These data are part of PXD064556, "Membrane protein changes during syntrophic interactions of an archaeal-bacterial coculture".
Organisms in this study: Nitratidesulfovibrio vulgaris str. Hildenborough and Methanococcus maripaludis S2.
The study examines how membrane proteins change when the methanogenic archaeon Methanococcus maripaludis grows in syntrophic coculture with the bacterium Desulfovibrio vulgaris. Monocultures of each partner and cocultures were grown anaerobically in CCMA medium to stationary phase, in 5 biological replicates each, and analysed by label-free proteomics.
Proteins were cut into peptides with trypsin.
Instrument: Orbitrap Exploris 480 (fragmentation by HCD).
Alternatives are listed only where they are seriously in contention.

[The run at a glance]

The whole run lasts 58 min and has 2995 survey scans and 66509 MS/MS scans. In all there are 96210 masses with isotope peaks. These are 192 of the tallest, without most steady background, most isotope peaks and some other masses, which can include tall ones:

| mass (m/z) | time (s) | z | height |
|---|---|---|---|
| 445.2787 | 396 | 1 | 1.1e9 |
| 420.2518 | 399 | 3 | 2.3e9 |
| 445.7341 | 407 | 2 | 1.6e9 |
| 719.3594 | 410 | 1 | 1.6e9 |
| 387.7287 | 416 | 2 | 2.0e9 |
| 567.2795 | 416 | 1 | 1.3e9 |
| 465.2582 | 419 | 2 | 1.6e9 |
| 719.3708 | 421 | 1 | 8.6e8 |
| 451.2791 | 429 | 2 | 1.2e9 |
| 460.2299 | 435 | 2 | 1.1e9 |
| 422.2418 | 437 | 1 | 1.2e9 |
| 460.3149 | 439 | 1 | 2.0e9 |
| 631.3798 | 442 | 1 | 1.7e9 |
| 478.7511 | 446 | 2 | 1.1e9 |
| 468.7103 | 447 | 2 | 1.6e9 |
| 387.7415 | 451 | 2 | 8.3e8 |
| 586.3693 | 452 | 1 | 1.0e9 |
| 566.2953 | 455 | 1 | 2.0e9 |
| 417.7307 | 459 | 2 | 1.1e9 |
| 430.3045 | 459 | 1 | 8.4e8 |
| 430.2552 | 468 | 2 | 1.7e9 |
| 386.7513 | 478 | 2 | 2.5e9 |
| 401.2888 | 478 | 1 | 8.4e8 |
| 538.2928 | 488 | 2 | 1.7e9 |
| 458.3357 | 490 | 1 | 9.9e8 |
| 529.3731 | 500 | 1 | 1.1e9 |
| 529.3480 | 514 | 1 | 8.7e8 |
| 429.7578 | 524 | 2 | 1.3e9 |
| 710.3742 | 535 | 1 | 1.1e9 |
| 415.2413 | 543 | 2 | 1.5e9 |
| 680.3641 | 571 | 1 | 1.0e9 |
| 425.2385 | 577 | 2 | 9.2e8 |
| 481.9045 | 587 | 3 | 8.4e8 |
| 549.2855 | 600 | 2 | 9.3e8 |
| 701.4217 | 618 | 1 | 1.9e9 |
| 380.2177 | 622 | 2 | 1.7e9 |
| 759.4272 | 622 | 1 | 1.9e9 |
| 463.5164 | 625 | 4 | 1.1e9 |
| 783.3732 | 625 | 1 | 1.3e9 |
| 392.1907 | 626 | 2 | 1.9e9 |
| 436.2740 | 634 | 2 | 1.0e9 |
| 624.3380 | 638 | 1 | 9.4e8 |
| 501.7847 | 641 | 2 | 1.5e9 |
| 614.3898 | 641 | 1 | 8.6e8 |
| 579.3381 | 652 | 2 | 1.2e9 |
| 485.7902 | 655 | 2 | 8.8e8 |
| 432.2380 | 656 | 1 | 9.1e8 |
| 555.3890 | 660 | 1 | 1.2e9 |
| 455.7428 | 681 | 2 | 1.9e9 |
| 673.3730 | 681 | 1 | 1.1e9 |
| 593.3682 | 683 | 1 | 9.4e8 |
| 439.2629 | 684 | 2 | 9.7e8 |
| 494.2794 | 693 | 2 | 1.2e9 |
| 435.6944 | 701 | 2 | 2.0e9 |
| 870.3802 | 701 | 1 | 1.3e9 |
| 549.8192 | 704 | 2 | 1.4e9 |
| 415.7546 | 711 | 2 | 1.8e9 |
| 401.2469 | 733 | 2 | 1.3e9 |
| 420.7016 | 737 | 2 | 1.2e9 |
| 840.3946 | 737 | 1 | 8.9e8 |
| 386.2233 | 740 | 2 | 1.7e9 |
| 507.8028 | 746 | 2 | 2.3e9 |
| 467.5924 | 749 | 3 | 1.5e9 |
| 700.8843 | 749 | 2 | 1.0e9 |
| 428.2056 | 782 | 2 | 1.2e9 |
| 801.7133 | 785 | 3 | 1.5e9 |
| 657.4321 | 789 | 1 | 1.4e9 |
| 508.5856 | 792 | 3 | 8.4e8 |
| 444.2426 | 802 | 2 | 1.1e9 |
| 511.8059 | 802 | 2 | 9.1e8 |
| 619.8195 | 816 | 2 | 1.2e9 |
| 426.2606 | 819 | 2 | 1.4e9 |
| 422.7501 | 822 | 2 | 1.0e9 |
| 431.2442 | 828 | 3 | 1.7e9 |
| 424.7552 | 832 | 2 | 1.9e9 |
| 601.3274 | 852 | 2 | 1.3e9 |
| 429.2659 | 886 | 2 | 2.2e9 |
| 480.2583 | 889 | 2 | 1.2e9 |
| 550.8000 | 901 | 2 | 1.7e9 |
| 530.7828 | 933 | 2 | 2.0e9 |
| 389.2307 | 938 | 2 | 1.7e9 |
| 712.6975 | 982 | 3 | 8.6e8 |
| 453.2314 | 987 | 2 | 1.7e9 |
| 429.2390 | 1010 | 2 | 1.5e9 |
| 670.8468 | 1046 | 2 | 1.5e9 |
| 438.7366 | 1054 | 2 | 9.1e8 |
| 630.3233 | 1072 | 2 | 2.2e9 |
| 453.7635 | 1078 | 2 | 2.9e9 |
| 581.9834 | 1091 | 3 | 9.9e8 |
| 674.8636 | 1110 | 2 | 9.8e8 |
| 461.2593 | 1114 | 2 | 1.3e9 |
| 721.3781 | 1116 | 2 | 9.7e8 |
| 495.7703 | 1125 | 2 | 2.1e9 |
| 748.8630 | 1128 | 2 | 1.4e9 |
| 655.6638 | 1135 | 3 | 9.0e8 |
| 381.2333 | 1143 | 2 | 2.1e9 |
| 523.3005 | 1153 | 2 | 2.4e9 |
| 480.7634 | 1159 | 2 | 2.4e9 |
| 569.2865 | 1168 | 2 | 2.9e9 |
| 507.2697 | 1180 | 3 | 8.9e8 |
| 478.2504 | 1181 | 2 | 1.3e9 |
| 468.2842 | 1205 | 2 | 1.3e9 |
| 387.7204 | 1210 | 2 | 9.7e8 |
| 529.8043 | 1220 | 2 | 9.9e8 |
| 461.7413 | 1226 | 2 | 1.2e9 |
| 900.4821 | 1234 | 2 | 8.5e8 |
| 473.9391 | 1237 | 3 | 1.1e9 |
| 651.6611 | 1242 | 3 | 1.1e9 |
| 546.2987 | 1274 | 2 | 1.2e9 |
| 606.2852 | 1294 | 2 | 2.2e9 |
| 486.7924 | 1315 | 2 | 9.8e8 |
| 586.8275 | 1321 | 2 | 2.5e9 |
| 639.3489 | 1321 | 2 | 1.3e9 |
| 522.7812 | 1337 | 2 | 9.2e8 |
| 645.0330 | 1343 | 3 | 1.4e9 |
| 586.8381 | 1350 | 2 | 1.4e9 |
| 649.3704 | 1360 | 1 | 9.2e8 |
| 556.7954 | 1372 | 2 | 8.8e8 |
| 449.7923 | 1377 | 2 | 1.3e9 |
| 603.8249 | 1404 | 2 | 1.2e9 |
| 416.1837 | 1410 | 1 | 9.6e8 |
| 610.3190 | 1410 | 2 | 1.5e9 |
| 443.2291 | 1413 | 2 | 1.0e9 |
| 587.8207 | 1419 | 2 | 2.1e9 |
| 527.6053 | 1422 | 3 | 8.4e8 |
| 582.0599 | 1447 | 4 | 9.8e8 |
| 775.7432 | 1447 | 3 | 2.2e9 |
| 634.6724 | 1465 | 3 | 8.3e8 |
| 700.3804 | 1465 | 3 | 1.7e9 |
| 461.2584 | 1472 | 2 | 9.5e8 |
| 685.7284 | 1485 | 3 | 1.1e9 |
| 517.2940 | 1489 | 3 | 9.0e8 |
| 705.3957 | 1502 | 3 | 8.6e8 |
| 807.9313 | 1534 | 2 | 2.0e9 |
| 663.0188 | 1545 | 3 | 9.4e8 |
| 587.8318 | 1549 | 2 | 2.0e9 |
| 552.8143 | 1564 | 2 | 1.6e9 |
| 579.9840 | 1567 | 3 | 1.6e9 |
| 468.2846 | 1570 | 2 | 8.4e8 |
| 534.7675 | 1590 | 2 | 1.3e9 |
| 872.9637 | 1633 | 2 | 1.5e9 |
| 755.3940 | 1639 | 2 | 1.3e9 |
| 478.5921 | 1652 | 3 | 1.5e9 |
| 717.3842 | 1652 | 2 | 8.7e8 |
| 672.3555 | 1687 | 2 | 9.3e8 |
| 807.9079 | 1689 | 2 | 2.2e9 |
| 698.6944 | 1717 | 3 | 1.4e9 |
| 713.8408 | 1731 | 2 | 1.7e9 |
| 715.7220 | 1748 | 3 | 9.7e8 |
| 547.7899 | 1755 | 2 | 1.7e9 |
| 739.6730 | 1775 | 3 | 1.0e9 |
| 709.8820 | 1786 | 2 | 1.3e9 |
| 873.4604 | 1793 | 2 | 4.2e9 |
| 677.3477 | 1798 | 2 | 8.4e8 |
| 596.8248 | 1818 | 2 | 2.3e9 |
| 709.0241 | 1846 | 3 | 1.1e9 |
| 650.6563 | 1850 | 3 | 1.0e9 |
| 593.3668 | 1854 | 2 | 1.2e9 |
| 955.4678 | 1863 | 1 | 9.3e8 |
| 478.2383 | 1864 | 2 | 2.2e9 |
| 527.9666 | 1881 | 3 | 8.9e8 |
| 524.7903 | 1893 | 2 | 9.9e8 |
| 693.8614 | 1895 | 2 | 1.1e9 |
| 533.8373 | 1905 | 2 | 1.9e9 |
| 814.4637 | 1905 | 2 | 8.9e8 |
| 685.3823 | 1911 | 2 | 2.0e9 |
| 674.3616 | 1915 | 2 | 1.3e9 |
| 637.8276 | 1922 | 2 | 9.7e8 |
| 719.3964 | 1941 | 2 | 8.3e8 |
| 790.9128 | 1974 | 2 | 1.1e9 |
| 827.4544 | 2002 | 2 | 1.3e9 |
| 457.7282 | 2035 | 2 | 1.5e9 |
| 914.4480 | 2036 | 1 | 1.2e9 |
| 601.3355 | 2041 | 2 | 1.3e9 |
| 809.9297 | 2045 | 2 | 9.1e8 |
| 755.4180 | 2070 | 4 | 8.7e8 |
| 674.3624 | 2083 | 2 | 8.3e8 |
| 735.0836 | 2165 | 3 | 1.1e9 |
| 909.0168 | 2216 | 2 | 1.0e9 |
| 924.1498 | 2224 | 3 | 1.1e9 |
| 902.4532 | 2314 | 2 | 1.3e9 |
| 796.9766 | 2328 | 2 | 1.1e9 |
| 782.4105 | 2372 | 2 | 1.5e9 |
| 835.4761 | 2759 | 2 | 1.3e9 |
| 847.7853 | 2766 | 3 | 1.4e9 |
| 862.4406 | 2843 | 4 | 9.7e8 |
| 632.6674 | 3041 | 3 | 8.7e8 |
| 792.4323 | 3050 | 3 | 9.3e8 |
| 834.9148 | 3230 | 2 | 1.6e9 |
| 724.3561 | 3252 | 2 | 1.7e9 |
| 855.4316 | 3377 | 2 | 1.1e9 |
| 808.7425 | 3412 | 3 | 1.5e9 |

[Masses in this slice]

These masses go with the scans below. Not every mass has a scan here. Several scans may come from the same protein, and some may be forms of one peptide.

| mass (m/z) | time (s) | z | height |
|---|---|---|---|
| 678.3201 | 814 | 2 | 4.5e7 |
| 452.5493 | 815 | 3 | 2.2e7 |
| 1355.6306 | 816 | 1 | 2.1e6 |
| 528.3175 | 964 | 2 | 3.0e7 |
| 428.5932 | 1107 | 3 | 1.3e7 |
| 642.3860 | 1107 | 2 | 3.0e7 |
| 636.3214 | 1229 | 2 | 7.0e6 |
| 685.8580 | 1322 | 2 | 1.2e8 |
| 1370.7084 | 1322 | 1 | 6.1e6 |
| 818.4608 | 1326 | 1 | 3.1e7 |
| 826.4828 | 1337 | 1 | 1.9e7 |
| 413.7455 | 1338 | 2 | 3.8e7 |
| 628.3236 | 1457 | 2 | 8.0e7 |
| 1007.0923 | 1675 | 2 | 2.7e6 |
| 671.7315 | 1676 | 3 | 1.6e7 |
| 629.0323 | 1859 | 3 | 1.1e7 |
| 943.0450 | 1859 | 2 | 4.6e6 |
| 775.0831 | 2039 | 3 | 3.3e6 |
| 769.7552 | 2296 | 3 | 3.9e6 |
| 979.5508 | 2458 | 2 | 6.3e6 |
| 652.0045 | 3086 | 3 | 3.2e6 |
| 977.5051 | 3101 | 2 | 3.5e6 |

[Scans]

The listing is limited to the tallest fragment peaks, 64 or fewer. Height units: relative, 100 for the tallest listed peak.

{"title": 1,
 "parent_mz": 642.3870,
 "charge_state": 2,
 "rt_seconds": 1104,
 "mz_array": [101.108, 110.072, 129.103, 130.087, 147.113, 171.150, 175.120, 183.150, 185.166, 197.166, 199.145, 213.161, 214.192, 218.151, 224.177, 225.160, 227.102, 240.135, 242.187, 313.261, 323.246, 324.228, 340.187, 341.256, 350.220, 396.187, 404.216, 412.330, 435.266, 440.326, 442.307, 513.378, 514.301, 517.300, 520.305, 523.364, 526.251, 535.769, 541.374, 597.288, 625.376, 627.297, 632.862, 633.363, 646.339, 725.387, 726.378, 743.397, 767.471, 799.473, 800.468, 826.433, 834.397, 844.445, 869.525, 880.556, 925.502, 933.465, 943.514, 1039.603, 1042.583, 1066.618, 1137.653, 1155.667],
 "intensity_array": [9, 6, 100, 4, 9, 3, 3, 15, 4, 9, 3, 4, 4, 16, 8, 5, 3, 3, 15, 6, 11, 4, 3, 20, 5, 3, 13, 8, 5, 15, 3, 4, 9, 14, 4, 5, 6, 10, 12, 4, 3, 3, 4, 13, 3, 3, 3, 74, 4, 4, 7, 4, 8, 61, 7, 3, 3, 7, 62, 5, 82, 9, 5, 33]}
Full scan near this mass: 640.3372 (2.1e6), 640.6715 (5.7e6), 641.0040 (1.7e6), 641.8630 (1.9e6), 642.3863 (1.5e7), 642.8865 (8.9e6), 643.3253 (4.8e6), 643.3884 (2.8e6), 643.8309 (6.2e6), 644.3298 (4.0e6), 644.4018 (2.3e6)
Ions assigned: a_1 101.108 | y_1-H2O 129.103 | y_1-NH3 130.087 | y_1 147.113 | internal-VV-CO 171.150 | internal-LV-CO 185.166 | internal-VV 199.145 | internal-LV 213.161 | a_2 214.192 | y_2 218.151 | b_2-H2O 224.177 | b_2-NH3 225.160 | internal-PE 227.102 | b_2 242.187 | a_3 313.261 | b_3-H2O 323.246 | b_3-NH3 324.228 | internal-PEI 340.187 | b_3 341.256 | y_4 404.216 | a_4 412.330 | b_4 440.326 | a_5 513.378 | y_5 517.300 | b_5-H2O 523.364 | internal-PEIGE 526.251 | b_5 541.374 | internal-PEIGEA 597.288 | y_6 646.339 | y_7-H2O 725.387 | y_7 743.397 | b_7 767.471 | y_8-H2O 826.433 | y_8 844.445 | b_8 880.556 | y_9-H2O 925.502 | y_9 943.514 | y_10 1042.583 | b_10 1066.618 | b_11 1137.653 | y_11 1155.667
What it could be:
1. KLVVTPEIGEAK 99%

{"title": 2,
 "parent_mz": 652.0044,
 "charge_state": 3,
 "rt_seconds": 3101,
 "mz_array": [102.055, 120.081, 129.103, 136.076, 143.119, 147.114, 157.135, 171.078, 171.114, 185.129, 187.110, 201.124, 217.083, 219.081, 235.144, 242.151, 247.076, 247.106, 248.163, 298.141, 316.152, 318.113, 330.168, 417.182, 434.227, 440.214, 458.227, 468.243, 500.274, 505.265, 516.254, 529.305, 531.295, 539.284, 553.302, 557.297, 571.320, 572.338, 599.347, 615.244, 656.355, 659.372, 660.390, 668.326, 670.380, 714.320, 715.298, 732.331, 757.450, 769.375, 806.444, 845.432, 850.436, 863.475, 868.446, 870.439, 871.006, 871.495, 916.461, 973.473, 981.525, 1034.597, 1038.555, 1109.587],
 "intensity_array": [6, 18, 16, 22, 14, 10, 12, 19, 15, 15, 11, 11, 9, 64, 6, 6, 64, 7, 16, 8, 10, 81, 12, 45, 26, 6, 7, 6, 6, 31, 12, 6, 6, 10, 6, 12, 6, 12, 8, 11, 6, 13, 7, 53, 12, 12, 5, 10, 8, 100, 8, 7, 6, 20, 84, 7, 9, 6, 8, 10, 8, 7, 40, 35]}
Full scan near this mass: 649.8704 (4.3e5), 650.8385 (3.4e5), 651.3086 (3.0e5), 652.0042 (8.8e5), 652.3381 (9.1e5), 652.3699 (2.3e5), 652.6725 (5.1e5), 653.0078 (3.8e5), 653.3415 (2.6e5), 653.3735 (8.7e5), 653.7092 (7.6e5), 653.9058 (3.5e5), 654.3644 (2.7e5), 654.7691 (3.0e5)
Ions assigned: imm. E 102.055 | y_1-H2O 129.103 | imm. Y 136.076 | internal-AV-CO 143.119 | y_1 147.114 | internal-IA-CO 157.135 | internal-AV 171.114 | internal-IA 185.129 | internal-VS 187.110 | internal-VT 201.124 | internal-SE 217.083 | a_2 219.081 | internal-IAG 242.151 | b_2 247.076 | y_2 248.163 | internal-VSE-H2O 298.141 | internal-VSE 316.152 | b_3 318.113 | internal-SEI 330.168 | b_4 417.182 | y_4 434.227 | y_5 505.265 | b_5 516.254 | y_6 668.326 | b_7-H2O 714.320 | b_7 732.331 | y_7 769.375 | y_8-H2O 850.436 | y_8 868.446 | b_10 973.473 | y_9 981.525 | y_10 1038.555 | y_11 1109.587
What it could be:
1. DMAVVSEIAGIVTYAGETK 99%

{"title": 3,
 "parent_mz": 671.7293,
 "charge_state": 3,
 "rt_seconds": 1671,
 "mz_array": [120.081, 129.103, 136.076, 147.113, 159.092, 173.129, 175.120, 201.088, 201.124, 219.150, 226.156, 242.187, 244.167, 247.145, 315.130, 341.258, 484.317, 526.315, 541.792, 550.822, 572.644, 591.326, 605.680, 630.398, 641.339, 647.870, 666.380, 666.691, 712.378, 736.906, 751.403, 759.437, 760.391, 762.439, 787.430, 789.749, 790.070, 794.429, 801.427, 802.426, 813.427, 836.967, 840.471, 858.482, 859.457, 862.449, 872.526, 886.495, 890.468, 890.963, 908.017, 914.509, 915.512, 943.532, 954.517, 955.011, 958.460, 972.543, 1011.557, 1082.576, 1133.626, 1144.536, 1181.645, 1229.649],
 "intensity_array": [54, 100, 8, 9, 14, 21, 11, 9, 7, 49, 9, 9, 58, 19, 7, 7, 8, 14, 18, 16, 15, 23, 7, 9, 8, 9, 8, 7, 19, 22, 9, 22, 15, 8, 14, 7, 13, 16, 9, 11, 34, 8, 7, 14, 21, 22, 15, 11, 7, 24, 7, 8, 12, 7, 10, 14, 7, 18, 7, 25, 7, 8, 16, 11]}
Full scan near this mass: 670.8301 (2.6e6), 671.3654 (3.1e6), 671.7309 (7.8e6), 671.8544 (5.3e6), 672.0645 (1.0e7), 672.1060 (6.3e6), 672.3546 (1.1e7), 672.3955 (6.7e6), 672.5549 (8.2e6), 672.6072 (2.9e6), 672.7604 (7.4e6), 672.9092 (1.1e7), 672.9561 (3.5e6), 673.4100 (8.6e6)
Relative to scan 1, this peptide measures about 729.41 Da heavier. The peaks in common include scan 1's b_2, b_3 and y_1. Moved by the same mass: that scan's y_4 to 1133.626 (y_10 here).
Ions assigned: y_1-H2O 129.103 | imm. Y 136.076 | y_1 147.113 | y_2-H2O 226.156 | b_2 242.187 | y_2 244.167 | b_3 341.258 | y_13^2 736.906 | y_14^2 787.430 | y_15^2 836.967 | y_16^2 886.495 | y_10 1133.626
What it could be:
1. KLVVTPEIGEAKEYLVPK 90%
Probable co-eluting peptide: VFADTELKGDAGWIVGANKADTHLR (4+, m/z 671.85): y_1 175.120 | b_2 247.145 | y_4 526.315 | y_5 641.339 | y_6 712.378 | y_7 840.471 | y_8 954.517 | y_10 1082.576 | y_11 1181.645

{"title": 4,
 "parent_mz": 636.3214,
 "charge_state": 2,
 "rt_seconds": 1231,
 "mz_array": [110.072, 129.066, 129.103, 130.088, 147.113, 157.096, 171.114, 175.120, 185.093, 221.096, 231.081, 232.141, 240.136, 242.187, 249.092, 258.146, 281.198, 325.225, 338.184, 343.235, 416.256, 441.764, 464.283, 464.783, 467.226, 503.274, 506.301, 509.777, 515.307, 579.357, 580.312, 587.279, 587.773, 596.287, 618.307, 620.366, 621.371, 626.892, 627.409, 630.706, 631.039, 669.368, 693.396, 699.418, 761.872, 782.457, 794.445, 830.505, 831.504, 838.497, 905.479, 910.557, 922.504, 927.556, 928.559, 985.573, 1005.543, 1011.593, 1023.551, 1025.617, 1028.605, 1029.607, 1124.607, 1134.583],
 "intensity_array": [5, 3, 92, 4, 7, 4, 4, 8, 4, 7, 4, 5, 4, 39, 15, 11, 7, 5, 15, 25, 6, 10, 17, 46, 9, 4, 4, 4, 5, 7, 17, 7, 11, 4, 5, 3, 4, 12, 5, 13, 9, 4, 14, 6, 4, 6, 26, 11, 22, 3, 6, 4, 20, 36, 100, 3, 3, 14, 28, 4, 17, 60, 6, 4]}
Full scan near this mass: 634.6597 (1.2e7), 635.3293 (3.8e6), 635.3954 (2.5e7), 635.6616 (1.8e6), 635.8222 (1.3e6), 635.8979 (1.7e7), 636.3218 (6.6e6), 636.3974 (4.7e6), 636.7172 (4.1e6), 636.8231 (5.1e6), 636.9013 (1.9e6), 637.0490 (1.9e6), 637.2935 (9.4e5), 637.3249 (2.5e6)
Ions assigned: y_1 175.120 | b_2-CH4SO 185.093 | a_2 221.096 | b_2-H2O 231.081 | b_2 249.092 | y_2 338.184 | y_3 467.226 | y_8-H2O^2 503.274 | y_4 580.312 | y_5 693.396 | y_6 794.445 | y_7-NH3 905.479 | y_7 922.504 | y_8-H2O 1005.543 | y_8 1023.551 | y_9 1124.607
What it could be:
1. M[+15.9949]TTQTIIEYR 99%
Probable co-eluting peptide: IKTPPLSSSVLK (2+, m/z 635.40): y_1 147.113 | b_2 242.187 | b_3 343.235 | y_6 620.366 | y_8 830.505 | y_9 927.556 | y_10 1028.605

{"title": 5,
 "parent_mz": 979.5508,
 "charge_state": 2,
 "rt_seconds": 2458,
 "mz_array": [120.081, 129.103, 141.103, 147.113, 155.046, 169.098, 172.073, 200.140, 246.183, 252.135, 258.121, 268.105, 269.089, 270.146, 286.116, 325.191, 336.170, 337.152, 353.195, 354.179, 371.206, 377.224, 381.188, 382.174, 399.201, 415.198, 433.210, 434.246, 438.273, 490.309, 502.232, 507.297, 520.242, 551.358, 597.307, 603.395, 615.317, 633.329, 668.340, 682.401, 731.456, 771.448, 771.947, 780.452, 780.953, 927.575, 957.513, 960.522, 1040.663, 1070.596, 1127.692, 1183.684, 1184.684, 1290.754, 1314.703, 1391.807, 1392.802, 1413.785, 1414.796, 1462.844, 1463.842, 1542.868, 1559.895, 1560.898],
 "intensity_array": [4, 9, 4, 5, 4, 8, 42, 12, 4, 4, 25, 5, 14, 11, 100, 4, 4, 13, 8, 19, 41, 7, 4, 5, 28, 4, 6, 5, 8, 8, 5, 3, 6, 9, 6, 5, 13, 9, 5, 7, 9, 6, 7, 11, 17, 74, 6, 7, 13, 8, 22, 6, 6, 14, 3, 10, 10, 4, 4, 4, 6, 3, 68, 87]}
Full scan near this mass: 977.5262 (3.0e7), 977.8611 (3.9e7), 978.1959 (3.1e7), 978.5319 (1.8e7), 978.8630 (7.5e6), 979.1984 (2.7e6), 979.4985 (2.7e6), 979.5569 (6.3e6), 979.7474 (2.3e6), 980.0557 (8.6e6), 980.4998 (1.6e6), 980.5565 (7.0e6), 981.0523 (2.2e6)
Ions assigned: y_1-H2O 129.103 | internal-PA-CO 141.103 | y_1 147.113 | b_2-NH3 155.046 | internal-PA 169.098 | b_2 172.073 | y_2 246.183 | internal-PAT-H2O 252.135 | a_3 258.121 | b_3-H2O 268.105 | b_3-NH3 269.089 | internal-PAT 270.146 | b_3 286.116 | internal-NIP 325.191 | a_4 371.206 | y_3 377.224 | b_4-H2O 381.188 | b_4-NH3 382.174 | b_4 399.201 | internal-PATY 433.210 | internal-PVGAI 438.273 | y_4 490.309 | internal-PATYS 520.242 | internal-PVGAII 551.358 | y_5 603.395 | internal-PATYSL 633.329 | b_7 668.340 | y_7 731.456 | y_15-H2O^2 771.448 | y_15-H2O^2 isotope 771.947 | y_15^2 780.452 | y_15^2 isotope 780.953 | y_9 927.575 | y_10 1040.663 | y_11 1127.692 | y_12 1290.754 | y_13 1391.807 | y_13 isotope 1392.802 | y_14 1462.844 | y_14 isotope 1463.842 | y_15-NH3 1542.868 | y_15 1559.895 | y_15 isotope 1560.898
What it could be:
1. GNNIPATYSLPVGAIIMVK 99%

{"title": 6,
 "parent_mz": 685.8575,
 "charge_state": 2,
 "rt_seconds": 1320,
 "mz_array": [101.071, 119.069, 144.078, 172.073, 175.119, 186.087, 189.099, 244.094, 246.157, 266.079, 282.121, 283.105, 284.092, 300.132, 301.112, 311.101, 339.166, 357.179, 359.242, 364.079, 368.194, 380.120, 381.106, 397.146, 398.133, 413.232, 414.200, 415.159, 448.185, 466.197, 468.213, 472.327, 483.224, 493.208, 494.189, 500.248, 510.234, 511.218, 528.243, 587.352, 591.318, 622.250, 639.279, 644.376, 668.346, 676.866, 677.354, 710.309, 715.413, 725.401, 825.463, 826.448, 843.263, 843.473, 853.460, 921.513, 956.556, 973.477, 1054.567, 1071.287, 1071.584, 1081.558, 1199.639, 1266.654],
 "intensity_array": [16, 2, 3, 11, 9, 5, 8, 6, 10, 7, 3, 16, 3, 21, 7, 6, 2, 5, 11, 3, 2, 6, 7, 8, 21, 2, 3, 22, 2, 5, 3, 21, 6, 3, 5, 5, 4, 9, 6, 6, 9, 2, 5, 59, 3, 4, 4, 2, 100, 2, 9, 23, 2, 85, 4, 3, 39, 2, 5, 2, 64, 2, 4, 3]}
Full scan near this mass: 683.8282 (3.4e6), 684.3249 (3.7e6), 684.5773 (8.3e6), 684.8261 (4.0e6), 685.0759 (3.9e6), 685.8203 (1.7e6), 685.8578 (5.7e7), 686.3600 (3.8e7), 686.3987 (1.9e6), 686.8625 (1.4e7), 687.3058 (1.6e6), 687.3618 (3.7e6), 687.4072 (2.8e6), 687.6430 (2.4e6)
Ions assigned: imm. Q 101.071 | a_2 144.078 | b_2 172.073 | y_1 175.119 | internal-GQ 186.087 | internal-QD 244.094 | y_2 246.157 | b_3-H2O 282.121 | b_3-NH3 283.105 | b_3 300.132 | internal-QDL 357.179 | y_3 359.242 | b_4-H2O 397.146 | b_4-NH3 398.133 | y_8-H2O^2 413.232 | internal-GQDL 414.200 | b_4 415.159 | y_4 472.327 | a_5 500.248 | b_5-H2O 510.234 | b_5-NH3 511.218 | b_5 528.243 | y_5 587.352 | y_11-H2O^2 591.318 | b_6-NH3 639.279 | y_6 644.376 | b_7-NH3 710.309 | y_7 715.413 | y_8-H2O 825.463 | y_8-NH3 826.448 | y_8 843.473 | y_9 956.556 | y_10-NH3 1054.567 | y_10 1071.584 | y_11 1199.639
What it could be:
1. NGQDLQAGDIIAR 99%

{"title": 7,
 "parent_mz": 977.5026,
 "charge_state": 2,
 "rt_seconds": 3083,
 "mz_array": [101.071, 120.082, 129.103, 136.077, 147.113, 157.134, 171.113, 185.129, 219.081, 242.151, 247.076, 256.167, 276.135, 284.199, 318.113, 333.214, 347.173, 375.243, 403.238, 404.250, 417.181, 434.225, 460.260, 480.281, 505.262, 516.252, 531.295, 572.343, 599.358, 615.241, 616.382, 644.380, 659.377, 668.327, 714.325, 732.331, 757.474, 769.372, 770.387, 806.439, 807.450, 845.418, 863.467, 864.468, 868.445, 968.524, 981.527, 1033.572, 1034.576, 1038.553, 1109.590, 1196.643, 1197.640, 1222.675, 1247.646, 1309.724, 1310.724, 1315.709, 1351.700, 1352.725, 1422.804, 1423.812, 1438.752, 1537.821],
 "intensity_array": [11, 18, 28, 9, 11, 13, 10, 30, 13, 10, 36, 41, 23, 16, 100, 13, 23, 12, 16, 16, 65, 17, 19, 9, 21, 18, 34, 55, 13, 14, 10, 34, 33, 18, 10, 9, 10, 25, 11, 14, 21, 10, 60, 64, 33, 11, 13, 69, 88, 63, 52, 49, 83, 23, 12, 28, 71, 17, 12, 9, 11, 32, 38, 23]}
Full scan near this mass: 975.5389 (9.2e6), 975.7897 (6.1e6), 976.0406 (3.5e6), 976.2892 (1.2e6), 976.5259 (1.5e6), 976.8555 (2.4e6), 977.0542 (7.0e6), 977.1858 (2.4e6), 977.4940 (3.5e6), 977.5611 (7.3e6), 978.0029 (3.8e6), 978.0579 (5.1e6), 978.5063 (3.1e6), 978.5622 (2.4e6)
The same neutral mass as scan 2, at another charge and at about the same time. Shared peaks include scan 2's y_4, y_5, y_6, y_7, y_8, y_9, y_10 and y_11.
Ions assigned: y_1-H2O 129.103 | imm. Y 136.077 | y_1 147.113 | a_2 219.081 | internal-IAG 242.151 | b_2 247.076 | b_3 318.113 | b_4 417.181 | y_4 434.225 | y_5 505.262 | b_5 516.252 | y_6 668.327 | b_7 732.331 | y_7 769.372 | b_8 845.418 | y_8 868.445 | y_9 981.527 | y_10 1038.553 | y_11 1109.590 | y_12 1222.675 | y_14 1438.752 | y_15 1537.821
What it could be:
1. DMAVVSEIAGIVTYAGETK 99%
Probable co-eluting peptide: ALAFQILYGLGFSPAASVK (2+, m/z 977.05): b_2 185.129 | b_3 256.167 | y_3 333.214 | b_4 403.238 | y_4 404.250 | b_5 531.295 | y_6 572.343 | b_6 644.380 | y_7 659.377 | y_8 806.439 | y_9 863.467 | y_11 1033.572 | y_12 1196.643 | y_13 1309.724 | y_14 1422.804

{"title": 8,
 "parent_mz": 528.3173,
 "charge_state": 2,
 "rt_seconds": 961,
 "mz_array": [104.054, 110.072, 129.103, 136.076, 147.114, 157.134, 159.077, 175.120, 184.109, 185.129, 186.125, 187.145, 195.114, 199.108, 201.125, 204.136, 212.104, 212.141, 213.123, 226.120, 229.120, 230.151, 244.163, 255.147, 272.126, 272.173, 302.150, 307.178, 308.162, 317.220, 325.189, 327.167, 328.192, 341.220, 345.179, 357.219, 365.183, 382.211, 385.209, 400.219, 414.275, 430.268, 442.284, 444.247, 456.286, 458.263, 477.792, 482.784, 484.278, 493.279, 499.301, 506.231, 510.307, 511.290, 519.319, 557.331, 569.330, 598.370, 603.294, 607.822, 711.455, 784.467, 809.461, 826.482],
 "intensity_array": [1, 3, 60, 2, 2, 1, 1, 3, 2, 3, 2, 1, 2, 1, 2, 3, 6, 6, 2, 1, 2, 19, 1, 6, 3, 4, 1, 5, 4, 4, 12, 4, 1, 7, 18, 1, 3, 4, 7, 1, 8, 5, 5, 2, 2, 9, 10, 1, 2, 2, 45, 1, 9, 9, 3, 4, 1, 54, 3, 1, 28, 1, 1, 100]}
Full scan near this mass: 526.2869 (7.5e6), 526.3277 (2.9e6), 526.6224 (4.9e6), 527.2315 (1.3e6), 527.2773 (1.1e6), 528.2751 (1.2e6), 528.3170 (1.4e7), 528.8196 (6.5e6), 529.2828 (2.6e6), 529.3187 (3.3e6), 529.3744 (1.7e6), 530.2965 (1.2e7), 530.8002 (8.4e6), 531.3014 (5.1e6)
Ions assigned: y_1 175.120 | internal-DI-CO 201.125 | b_2-H2O 212.141 | b_2-NH3 213.123 | internal-DI 229.120 | b_2 230.151 | y_2-NH3 255.147 | y_2 272.173 | internal-GGLP 325.189 | b_3-H2O 327.167 | b_3 345.179 | internal-DIVG 385.209 | a_4 430.268 | y_4 442.284 | internal-KDIV 456.286 | b_4 458.263 | y_9^2 477.792 | y_5 499.301 | b_5 557.331 | y_6 598.370 | y_7 711.455 | b_8 784.467 | y_8-NH3 809.461 | y_8 826.482
What it could be:
1. TKDIVGGLPR 99%

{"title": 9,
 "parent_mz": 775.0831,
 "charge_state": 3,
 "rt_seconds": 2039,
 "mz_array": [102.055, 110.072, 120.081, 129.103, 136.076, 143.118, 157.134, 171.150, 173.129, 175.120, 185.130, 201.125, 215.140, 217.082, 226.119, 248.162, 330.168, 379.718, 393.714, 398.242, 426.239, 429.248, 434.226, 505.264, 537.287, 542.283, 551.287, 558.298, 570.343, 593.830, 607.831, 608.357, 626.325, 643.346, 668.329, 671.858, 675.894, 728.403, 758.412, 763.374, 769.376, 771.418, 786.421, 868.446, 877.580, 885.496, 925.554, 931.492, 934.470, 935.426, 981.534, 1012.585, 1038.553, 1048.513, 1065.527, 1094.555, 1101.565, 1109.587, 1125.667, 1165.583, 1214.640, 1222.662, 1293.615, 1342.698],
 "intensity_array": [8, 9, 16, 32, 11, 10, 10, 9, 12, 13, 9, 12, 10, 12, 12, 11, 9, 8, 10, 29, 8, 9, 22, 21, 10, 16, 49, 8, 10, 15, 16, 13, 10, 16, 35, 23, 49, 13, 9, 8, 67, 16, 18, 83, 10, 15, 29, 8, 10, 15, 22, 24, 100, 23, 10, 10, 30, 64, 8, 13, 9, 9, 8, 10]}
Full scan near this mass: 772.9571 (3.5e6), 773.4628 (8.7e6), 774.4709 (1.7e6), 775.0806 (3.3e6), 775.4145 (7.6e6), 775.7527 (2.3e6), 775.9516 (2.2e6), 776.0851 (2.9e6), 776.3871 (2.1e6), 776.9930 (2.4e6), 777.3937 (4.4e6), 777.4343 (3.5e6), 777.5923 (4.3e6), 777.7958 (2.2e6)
Compared with scan 2, the neutral mass is about 369.24 Da heavier. Recurring here: that scan's y_4, y_5, y_6, y_7, y_8, y_9, y_10 and y_11. Shifted by that mass: scan 2's b_4 to 786.421 (b_7 here), b_5 to 885.496 (b_8 here), b_7 to 1101.565 (b_10 here), b_10 to 1342.698 (b_13 here).
Ions assigned: imm. E 102.055 | y_1-H2O 129.103 | imm. Y 136.076 | internal-IA-CO 157.134 | internal-IA 185.130 | internal-SE 217.082 | y_2 248.162 | internal-SEI 330.168 | b_7^2 393.714 | y_4 434.226 | y_5 505.264 | b_10-H2O^2 542.283 | b_10^2 551.287 | b_11^2 607.831 | b_12^2 643.346 | y_6 668.329 | b_13^2 671.858 | b_14^2 728.403 | y_7 769.376 | b_7 786.421 | y_8 868.446 | b_8 885.496 | y_9 981.534 | y_10 1038.553 | b_10 1101.565 | y_11 1109.587 | b_11 1214.640 | y_12 1222.662 | b_13 1342.698
What it could be:
1. KPKDM[+15.9949]AVVSEIAGIVTYAGETK 99%
Probable co-eluting peptide: SIPGAISPLAVEQLR (2+, m/z 775.95): y_1 175.120 | b_2 201.125 | b_5 426.239 | y_8 925.554 | y_9 1012.585 | y_10 1125.667

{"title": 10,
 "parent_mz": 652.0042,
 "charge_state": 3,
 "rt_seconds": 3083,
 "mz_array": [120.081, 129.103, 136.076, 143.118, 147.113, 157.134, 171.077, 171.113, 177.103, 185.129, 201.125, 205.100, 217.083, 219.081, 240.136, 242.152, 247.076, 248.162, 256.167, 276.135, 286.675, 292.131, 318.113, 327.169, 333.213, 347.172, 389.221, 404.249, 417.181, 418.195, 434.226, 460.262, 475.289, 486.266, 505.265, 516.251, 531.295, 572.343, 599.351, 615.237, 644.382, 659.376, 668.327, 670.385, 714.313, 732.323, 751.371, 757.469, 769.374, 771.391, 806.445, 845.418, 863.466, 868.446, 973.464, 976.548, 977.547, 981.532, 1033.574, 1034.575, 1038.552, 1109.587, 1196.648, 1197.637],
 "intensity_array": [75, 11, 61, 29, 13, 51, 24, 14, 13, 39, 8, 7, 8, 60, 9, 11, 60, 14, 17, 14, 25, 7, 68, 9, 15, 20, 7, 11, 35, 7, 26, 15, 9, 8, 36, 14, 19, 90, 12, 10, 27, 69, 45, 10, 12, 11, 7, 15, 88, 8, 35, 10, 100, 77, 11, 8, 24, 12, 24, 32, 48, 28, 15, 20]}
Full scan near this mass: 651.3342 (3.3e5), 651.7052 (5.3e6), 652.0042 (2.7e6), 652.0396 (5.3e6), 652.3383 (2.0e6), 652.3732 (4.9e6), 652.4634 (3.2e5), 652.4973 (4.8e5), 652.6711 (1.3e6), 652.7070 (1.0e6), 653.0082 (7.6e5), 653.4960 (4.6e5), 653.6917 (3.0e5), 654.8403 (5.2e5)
The same neutral mass as scan 7, in a different charge state and at about the same time. Recurring here: scan 7's y_4, y_5, y_6, y_7, y_8, y_9, y_10 and y_11.
Ions assigned: y_1-H2O 129.103 | imm. Y 136.076 | internal-AV-CO 143.118 | y_1 147.113 | internal-AV 171.113 | internal-VT 201.125 | internal-SE 217.083 | a_2 219.081 | internal-IAG 242.152 | b_2 247.076 | y_2 248.162 | internal-YAG 292.131 | b_3 318.113 | b_4 417.181 | y_4 434.226 | y_5 505.265 | b_5 516.251 | y_6 668.327 | b_7-H2O 714.313 | b_7 732.323 | y_7-H2O 751.371 | y_7 769.374 | b_8 845.418 | y_8 868.446 | b_10 973.464 | y_9 981.532 | y_10 1038.552 | y_11 1109.587
What it could be:
1. DMAVVSEIAGIVTYAGETK 99%
Probable co-eluting peptide: ALAFQILYGLGFSPAASVK (3+, m/z 651.70): b_2 185.129 | b_3 256.167 | y_3 333.213 | y_4 404.249 | y_5 475.289 | b_5 531.295 | y_6 572.343 | b_6 644.382 | y_7 659.376 | b_7 757.469 | y_8 806.445 | y_9 863.466 | y_10 976.548 | b_9 977.547 | y_11 1033.574

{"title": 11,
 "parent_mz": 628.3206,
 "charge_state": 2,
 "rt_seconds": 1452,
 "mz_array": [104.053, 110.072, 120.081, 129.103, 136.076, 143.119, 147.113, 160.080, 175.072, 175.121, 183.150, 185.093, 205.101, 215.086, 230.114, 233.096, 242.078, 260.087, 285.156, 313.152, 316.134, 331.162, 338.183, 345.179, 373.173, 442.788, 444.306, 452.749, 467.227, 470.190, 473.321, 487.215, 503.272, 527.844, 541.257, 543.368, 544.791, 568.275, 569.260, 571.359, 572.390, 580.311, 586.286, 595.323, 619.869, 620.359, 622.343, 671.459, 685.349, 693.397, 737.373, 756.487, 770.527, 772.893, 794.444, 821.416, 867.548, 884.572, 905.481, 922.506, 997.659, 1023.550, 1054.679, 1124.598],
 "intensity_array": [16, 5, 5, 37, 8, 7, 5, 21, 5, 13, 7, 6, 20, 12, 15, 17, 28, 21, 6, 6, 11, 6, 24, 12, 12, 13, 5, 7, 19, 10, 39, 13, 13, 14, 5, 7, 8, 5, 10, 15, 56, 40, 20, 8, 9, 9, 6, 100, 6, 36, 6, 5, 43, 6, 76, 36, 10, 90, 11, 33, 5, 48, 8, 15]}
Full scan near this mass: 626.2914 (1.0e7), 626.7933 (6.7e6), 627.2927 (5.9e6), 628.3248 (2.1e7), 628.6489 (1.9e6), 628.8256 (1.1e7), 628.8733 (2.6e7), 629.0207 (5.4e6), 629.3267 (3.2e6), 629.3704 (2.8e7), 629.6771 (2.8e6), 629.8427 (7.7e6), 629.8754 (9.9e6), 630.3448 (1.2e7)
Relative to scan 4, the neutral mass is about 16.00 Da lighter. The peaks in common include that scan's y_2, y_3, y_4, y_5, y_6, y_7, y_8 and y_9. Shifted by that mass: that scan's b_2 to 233.096.
Ions assigned: imm. M 104.053 | imm. Y 136.076 | y_1 175.121 | a_2 205.101 | b_2-H2O 215.086 | b_2 233.096 | internal-TTQ-H2O 313.152 | b_3-H2O 316.134 | internal-TTQ 331.162 | y_2 338.183 | y_7-H2O^2 452.749 | y_3 467.227 | y_8-H2O^2 503.272 | y_4 580.311 | y_5 693.397 | y_6 794.444 | y_7-NH3 905.481 | y_7 922.506 | y_8 1023.550 | y_9 1124.598
What it could be:
1. MTTQTIIEYR 90%
Probable co-eluting peptide: DSGLNVVVGLRK (2+, m/z 628.87): y_1 147.113 | b_3 260.087 | b_4 373.173 | y_4 473.321 | b_5 487.215 | y_5 572.390 | b_6 586.286 | y_6 671.459 | y_7 770.527 | y_8 884.572 | y_9 997.659 | y_10 1054.679

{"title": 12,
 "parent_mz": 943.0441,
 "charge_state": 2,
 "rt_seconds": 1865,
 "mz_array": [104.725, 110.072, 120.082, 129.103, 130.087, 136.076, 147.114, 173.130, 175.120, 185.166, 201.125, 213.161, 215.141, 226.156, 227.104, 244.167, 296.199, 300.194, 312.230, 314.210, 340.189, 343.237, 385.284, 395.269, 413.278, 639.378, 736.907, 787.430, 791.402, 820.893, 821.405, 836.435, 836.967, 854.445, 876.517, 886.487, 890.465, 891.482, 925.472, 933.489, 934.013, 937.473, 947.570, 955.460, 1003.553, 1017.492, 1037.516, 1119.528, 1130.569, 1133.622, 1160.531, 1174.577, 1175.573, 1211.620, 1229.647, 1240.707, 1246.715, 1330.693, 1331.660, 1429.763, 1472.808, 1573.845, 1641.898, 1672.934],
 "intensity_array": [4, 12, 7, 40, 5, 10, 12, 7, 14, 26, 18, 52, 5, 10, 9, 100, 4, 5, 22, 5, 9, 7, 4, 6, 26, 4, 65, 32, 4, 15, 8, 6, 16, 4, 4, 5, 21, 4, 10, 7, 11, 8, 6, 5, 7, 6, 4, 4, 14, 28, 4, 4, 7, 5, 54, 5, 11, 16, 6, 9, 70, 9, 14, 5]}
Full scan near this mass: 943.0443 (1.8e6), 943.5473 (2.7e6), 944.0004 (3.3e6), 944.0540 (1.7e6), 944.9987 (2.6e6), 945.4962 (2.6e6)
Relative to scan 3, the neutral mass is about 128.09 Da lighter. The peaks in common include scan 3's y_1, y_2, y_10, y_13^2, y_14^2, y_15^2 and y_16^2. Shifted by that mass: that scan's b_3 to 213.161 (b_2 here).
Ions assigned: y_1-H2O 129.103 | y_1-NH3 130.087 | imm. Y 136.076 | y_1 147.114 | internal-VT-CO 173.130 | a_2 185.166 | internal-VT 201.125 | b_2 213.161 | y_2-H2O 226.156 | internal-PE 227.104 | y_2 244.167 | internal-VVT 300.194 | b_3 312.230 | internal-PEI 340.189 | y_3 343.237 | a_4 385.284 | b_4-H2O 395.269 | b_4 413.278 | b_6 639.378 | y_13^2 736.907 | y_14^2 787.430 | y_15^2 836.967 | y_7 876.517 | y_16^2 886.487 | y_8 947.570 | y_10 1133.622 | y_11 1246.715 | b_13 1429.763 | y_13 1472.808 | y_14 1573.845 | b_15 1641.898 | y_15 1672.934
What it could be:
1. LVVTPEIGEAKEYLVPK 99%

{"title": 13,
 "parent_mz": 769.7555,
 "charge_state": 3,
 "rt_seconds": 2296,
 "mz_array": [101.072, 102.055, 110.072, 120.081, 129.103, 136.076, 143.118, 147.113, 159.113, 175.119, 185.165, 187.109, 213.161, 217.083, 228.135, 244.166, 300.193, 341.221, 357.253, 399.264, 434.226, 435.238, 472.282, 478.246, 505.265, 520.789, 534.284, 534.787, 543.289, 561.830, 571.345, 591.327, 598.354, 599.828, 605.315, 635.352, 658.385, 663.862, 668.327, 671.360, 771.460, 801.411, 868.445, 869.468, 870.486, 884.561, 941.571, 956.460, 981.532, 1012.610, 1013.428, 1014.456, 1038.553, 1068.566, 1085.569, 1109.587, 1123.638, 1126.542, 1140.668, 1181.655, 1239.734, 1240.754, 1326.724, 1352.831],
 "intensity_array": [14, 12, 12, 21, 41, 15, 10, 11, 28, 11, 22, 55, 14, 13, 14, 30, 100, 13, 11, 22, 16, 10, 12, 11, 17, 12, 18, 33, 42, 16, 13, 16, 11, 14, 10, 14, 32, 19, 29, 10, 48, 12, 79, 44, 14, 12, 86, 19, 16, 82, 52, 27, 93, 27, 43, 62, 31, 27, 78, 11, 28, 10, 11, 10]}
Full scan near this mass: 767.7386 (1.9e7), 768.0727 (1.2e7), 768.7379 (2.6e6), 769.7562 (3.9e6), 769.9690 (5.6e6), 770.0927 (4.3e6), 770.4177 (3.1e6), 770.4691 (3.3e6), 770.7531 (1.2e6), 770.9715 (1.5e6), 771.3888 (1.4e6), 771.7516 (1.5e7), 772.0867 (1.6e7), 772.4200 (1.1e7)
Against scan 9, the neutral mass is about 15.98 Da lighter. Shared peaks include that scan's y_4, y_5, y_6, y_8, y_9, y_10 and y_11. Moved by the same mass, divided by the ion's charge: that scan's b_10 to 1085.569, b_10^2 to 543.289, b_11^2 to 599.828, b_12^2 to 635.352, b_13 to 1326.724.
Ions assigned: imm. E 102.055 | y_1-H2O 129.103 | imm. Y 136.076 | y_1 147.113 | internal-AGIV 341.221 | y_4 434.226 | y_5 505.265 | b_10-H2O^2 534.284 | b_10^2 543.289 | b_11^2 599.828 | b_12^2 635.352 | b_13^2 663.862 | y_6 668.327 | b_6 671.360 | y_8 868.445 | y_9 981.532 | y_10 1038.553 | b_10 1085.569 | y_11 1109.587 | b_13 1326.724
What it could be:
1. KPKDMAVVSEIAGIVTYAGETK 90%
Probable co-eluting peptide: SVLVQAGILSVDLPK (2+, m/z 769.96): b_2 187.109 | y_2 244.166 | b_3 300.193 | y_3 357.253 | b_4 399.264 | y_4 472.282 | y_5 571.345 | y_6 658.385 | y_7 771.460 | y_9 941.571 | y_10 1012.610 | y_11 1140.668 | y_12 1239.734

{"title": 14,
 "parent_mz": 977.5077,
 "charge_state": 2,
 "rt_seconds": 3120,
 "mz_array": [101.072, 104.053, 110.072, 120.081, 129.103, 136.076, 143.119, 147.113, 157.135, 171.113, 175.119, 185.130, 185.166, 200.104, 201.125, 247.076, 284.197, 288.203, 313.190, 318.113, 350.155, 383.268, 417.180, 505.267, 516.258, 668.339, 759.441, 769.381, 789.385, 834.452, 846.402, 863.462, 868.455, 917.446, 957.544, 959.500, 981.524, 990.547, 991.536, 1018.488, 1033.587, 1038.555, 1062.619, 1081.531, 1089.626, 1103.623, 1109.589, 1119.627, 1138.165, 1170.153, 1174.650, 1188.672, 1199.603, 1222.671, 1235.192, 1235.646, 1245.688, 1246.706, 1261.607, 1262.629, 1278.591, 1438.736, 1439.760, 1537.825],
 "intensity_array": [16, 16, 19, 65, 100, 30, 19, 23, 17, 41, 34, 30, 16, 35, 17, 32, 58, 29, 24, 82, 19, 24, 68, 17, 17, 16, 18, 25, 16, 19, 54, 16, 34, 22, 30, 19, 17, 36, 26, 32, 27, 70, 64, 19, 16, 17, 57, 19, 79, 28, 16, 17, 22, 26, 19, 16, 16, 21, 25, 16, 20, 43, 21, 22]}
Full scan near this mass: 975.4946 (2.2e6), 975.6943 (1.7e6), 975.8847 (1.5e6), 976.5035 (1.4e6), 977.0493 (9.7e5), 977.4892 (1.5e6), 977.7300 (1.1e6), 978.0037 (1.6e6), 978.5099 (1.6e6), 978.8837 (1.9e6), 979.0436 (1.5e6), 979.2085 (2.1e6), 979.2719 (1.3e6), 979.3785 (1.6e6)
The same neutral mass as scan 2, at another charge and at about the same time. Recurring here: scan 2's y_1, y_5, y_6, y_7, y_8, y_9, y_10 and y_11.
Ions assigned: imm. M 104.053 | y_1-H2O 129.103 | imm. Y 136.076 | y_1 147.113 | b_2 247.076 | b_3 318.113 | b_4 417.180 | y_5 505.267 | b_5 516.258 | y_6 668.339 | y_7 769.381 | y_8 868.455 | y_9 981.524 | y_10 1038.555 | y_11 1109.589 | y_12 1222.671 | y_14 1438.736 | y_15 1537.825
What it could be:
1. DMAVVSEIAGIVTYAGETK 99%

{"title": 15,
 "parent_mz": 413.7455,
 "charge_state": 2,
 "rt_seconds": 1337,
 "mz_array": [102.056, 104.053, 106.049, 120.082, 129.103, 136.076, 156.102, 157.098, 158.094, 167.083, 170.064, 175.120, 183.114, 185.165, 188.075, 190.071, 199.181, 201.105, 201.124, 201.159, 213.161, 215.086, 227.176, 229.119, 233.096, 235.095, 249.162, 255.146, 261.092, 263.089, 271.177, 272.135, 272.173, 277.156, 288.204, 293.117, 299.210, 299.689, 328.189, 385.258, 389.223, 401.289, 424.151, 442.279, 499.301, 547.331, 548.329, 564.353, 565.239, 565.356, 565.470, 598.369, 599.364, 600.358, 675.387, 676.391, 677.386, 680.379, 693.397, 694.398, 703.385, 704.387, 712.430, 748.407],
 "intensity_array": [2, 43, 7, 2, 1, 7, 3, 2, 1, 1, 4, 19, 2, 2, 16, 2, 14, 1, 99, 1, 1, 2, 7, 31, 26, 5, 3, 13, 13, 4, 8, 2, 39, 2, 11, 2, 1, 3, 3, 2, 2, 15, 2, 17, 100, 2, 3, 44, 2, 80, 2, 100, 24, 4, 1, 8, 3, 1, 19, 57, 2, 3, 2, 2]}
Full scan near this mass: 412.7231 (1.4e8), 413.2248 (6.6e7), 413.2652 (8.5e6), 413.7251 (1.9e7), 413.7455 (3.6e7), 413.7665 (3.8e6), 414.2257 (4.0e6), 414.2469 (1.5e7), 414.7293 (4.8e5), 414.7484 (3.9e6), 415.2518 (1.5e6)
Against scan 8, the neutral mass is about 229.14 Da lighter. The peaks in common include that scan's y_1, y_2, y_4, y_5 and y_6. Shifted by that mass: that scan's b_4 to 229.119 (b_2 here), b_5 to 328.189 (b_3 here).
Ions assigned: internal-VG-CO 129.103 | internal-VG 157.098 | y_1-NH3 158.094 | y_1 175.120 | internal-IV-CO 185.165 | a_2 201.124 | internal-IV 213.161 | b_2 229.119 | y_2-NH3 255.146 | y_2 272.173 | y_6^2 299.689 | b_3 328.189 | y_3 385.258 | y_4 442.279 | y_5 499.301 | y_6 598.369
What it could be:
1. DIVGGLPR 99%

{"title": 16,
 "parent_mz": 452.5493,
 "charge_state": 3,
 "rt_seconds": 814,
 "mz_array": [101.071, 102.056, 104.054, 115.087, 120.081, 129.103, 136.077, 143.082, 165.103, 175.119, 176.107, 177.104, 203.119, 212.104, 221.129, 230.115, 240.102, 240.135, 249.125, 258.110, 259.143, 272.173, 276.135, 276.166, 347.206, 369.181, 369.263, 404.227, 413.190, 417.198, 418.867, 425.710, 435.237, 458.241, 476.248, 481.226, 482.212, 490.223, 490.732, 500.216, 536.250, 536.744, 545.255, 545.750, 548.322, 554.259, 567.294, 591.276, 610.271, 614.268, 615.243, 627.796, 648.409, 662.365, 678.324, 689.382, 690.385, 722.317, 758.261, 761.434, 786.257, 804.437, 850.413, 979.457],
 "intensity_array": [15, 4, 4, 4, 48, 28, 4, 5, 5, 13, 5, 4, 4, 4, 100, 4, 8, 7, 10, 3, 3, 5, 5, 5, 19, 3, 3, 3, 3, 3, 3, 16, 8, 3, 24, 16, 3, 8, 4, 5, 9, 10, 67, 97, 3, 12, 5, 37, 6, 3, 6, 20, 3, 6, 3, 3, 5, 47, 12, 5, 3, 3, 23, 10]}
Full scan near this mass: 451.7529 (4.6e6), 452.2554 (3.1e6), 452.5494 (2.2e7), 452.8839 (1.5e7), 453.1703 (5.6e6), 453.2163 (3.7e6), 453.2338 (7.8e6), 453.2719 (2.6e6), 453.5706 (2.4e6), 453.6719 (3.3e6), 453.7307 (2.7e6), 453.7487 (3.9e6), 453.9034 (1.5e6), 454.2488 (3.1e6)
Ions assigned: imm. Q 101.071 | imm. E 102.056 | imm. M 104.054 | imm. F 120.081 | y_3-H2O^2 165.103 | y_1 175.119 | a_2 221.129 | y_4-NH3^2 230.115 | b_2 249.125 | internal-QE 258.110 | y_2-NH3 259.143 | internal-FQ 276.135 | y_2 276.166 | y_3 347.206 | y_7-NH3^2 417.198 | y_10^3 418.867 | y_7^2 425.710 | y_4-H2O 458.241 | y_4 476.248 | y_8-H2O^2 481.226 | y_9-H2O^2 545.255 | y_9-NH3^2 545.750 | y_9^2 554.259 | y_5 591.276 | y_10^2 627.796 | precursor^2 678.324 | y_6 722.317 | y_7 850.413 | y_8 979.457
What it could be:
1. TFQEKMDEATR 99%

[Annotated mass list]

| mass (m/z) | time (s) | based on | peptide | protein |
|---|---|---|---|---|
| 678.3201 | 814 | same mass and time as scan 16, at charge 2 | TFQEKMDEATR | rpoC |
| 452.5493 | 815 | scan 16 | TFQEKMDEATR | rpoC |
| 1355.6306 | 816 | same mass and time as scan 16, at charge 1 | TFQEKMDEATR | rpoC |
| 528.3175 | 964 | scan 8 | TKDIVGGLPR | rpoC |
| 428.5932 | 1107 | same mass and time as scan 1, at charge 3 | KLVVTPEIGEAK | rpoC |
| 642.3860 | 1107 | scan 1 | KLVVTPEIGEAK | rpoC |
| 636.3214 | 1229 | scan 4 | M[+15.9949]TTQTIIEYR | rpoC |
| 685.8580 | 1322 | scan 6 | NGQDLQAGDIIAR | rpoC |
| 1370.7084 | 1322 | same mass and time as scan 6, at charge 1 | NGQDLQAGDIIAR | rpoC |
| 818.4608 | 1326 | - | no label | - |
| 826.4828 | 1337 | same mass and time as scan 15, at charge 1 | DIVGGLPR | rpoC |
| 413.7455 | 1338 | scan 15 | DIVGGLPR | rpoC |
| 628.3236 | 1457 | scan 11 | MTTQTIIEYR | rpoC |
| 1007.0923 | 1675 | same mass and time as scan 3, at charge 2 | KLVVTPEIGEAKEYLVPK | rpoC |
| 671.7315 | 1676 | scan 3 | KLVVTPEIGEAKEYLVPK | rpoC |
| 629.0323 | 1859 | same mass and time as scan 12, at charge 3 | LVVTPEIGEAKEYLVPK | rpoC |
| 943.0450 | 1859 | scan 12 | LVVTPEIGEAKEYLVPK | rpoC |
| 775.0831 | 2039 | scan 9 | KPKDM[+15.9949]AVVSEIAGIVTYAGETK | rpoC |
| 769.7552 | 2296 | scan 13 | KPKDMAVVSEIAGIVTYAGETK | rpoC |
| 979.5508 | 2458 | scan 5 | GNNIPATYSLPVGAIIMVK | rpoC |
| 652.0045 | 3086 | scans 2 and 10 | DMAVVSEIAGIVTYAGETK | rpoC |
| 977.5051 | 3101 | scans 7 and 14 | DMAVVSEIAGIVTYAGETK | rpoC |

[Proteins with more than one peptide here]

- Scans 1, 2, 3, 4, 5, 6, 7, 8, 9, 10, 11, 12, 13, 14, 15 and 16: 11 peptides of DNA-directed RNA polymerase subunit beta' (rpoC, Q727C6, Nitratidesulfovibrio vulgaris). These scans cover residues 1040-1060, 1081-1112, 1120-1129, 1138-1159 and 1163-1180 of its 1385 residues.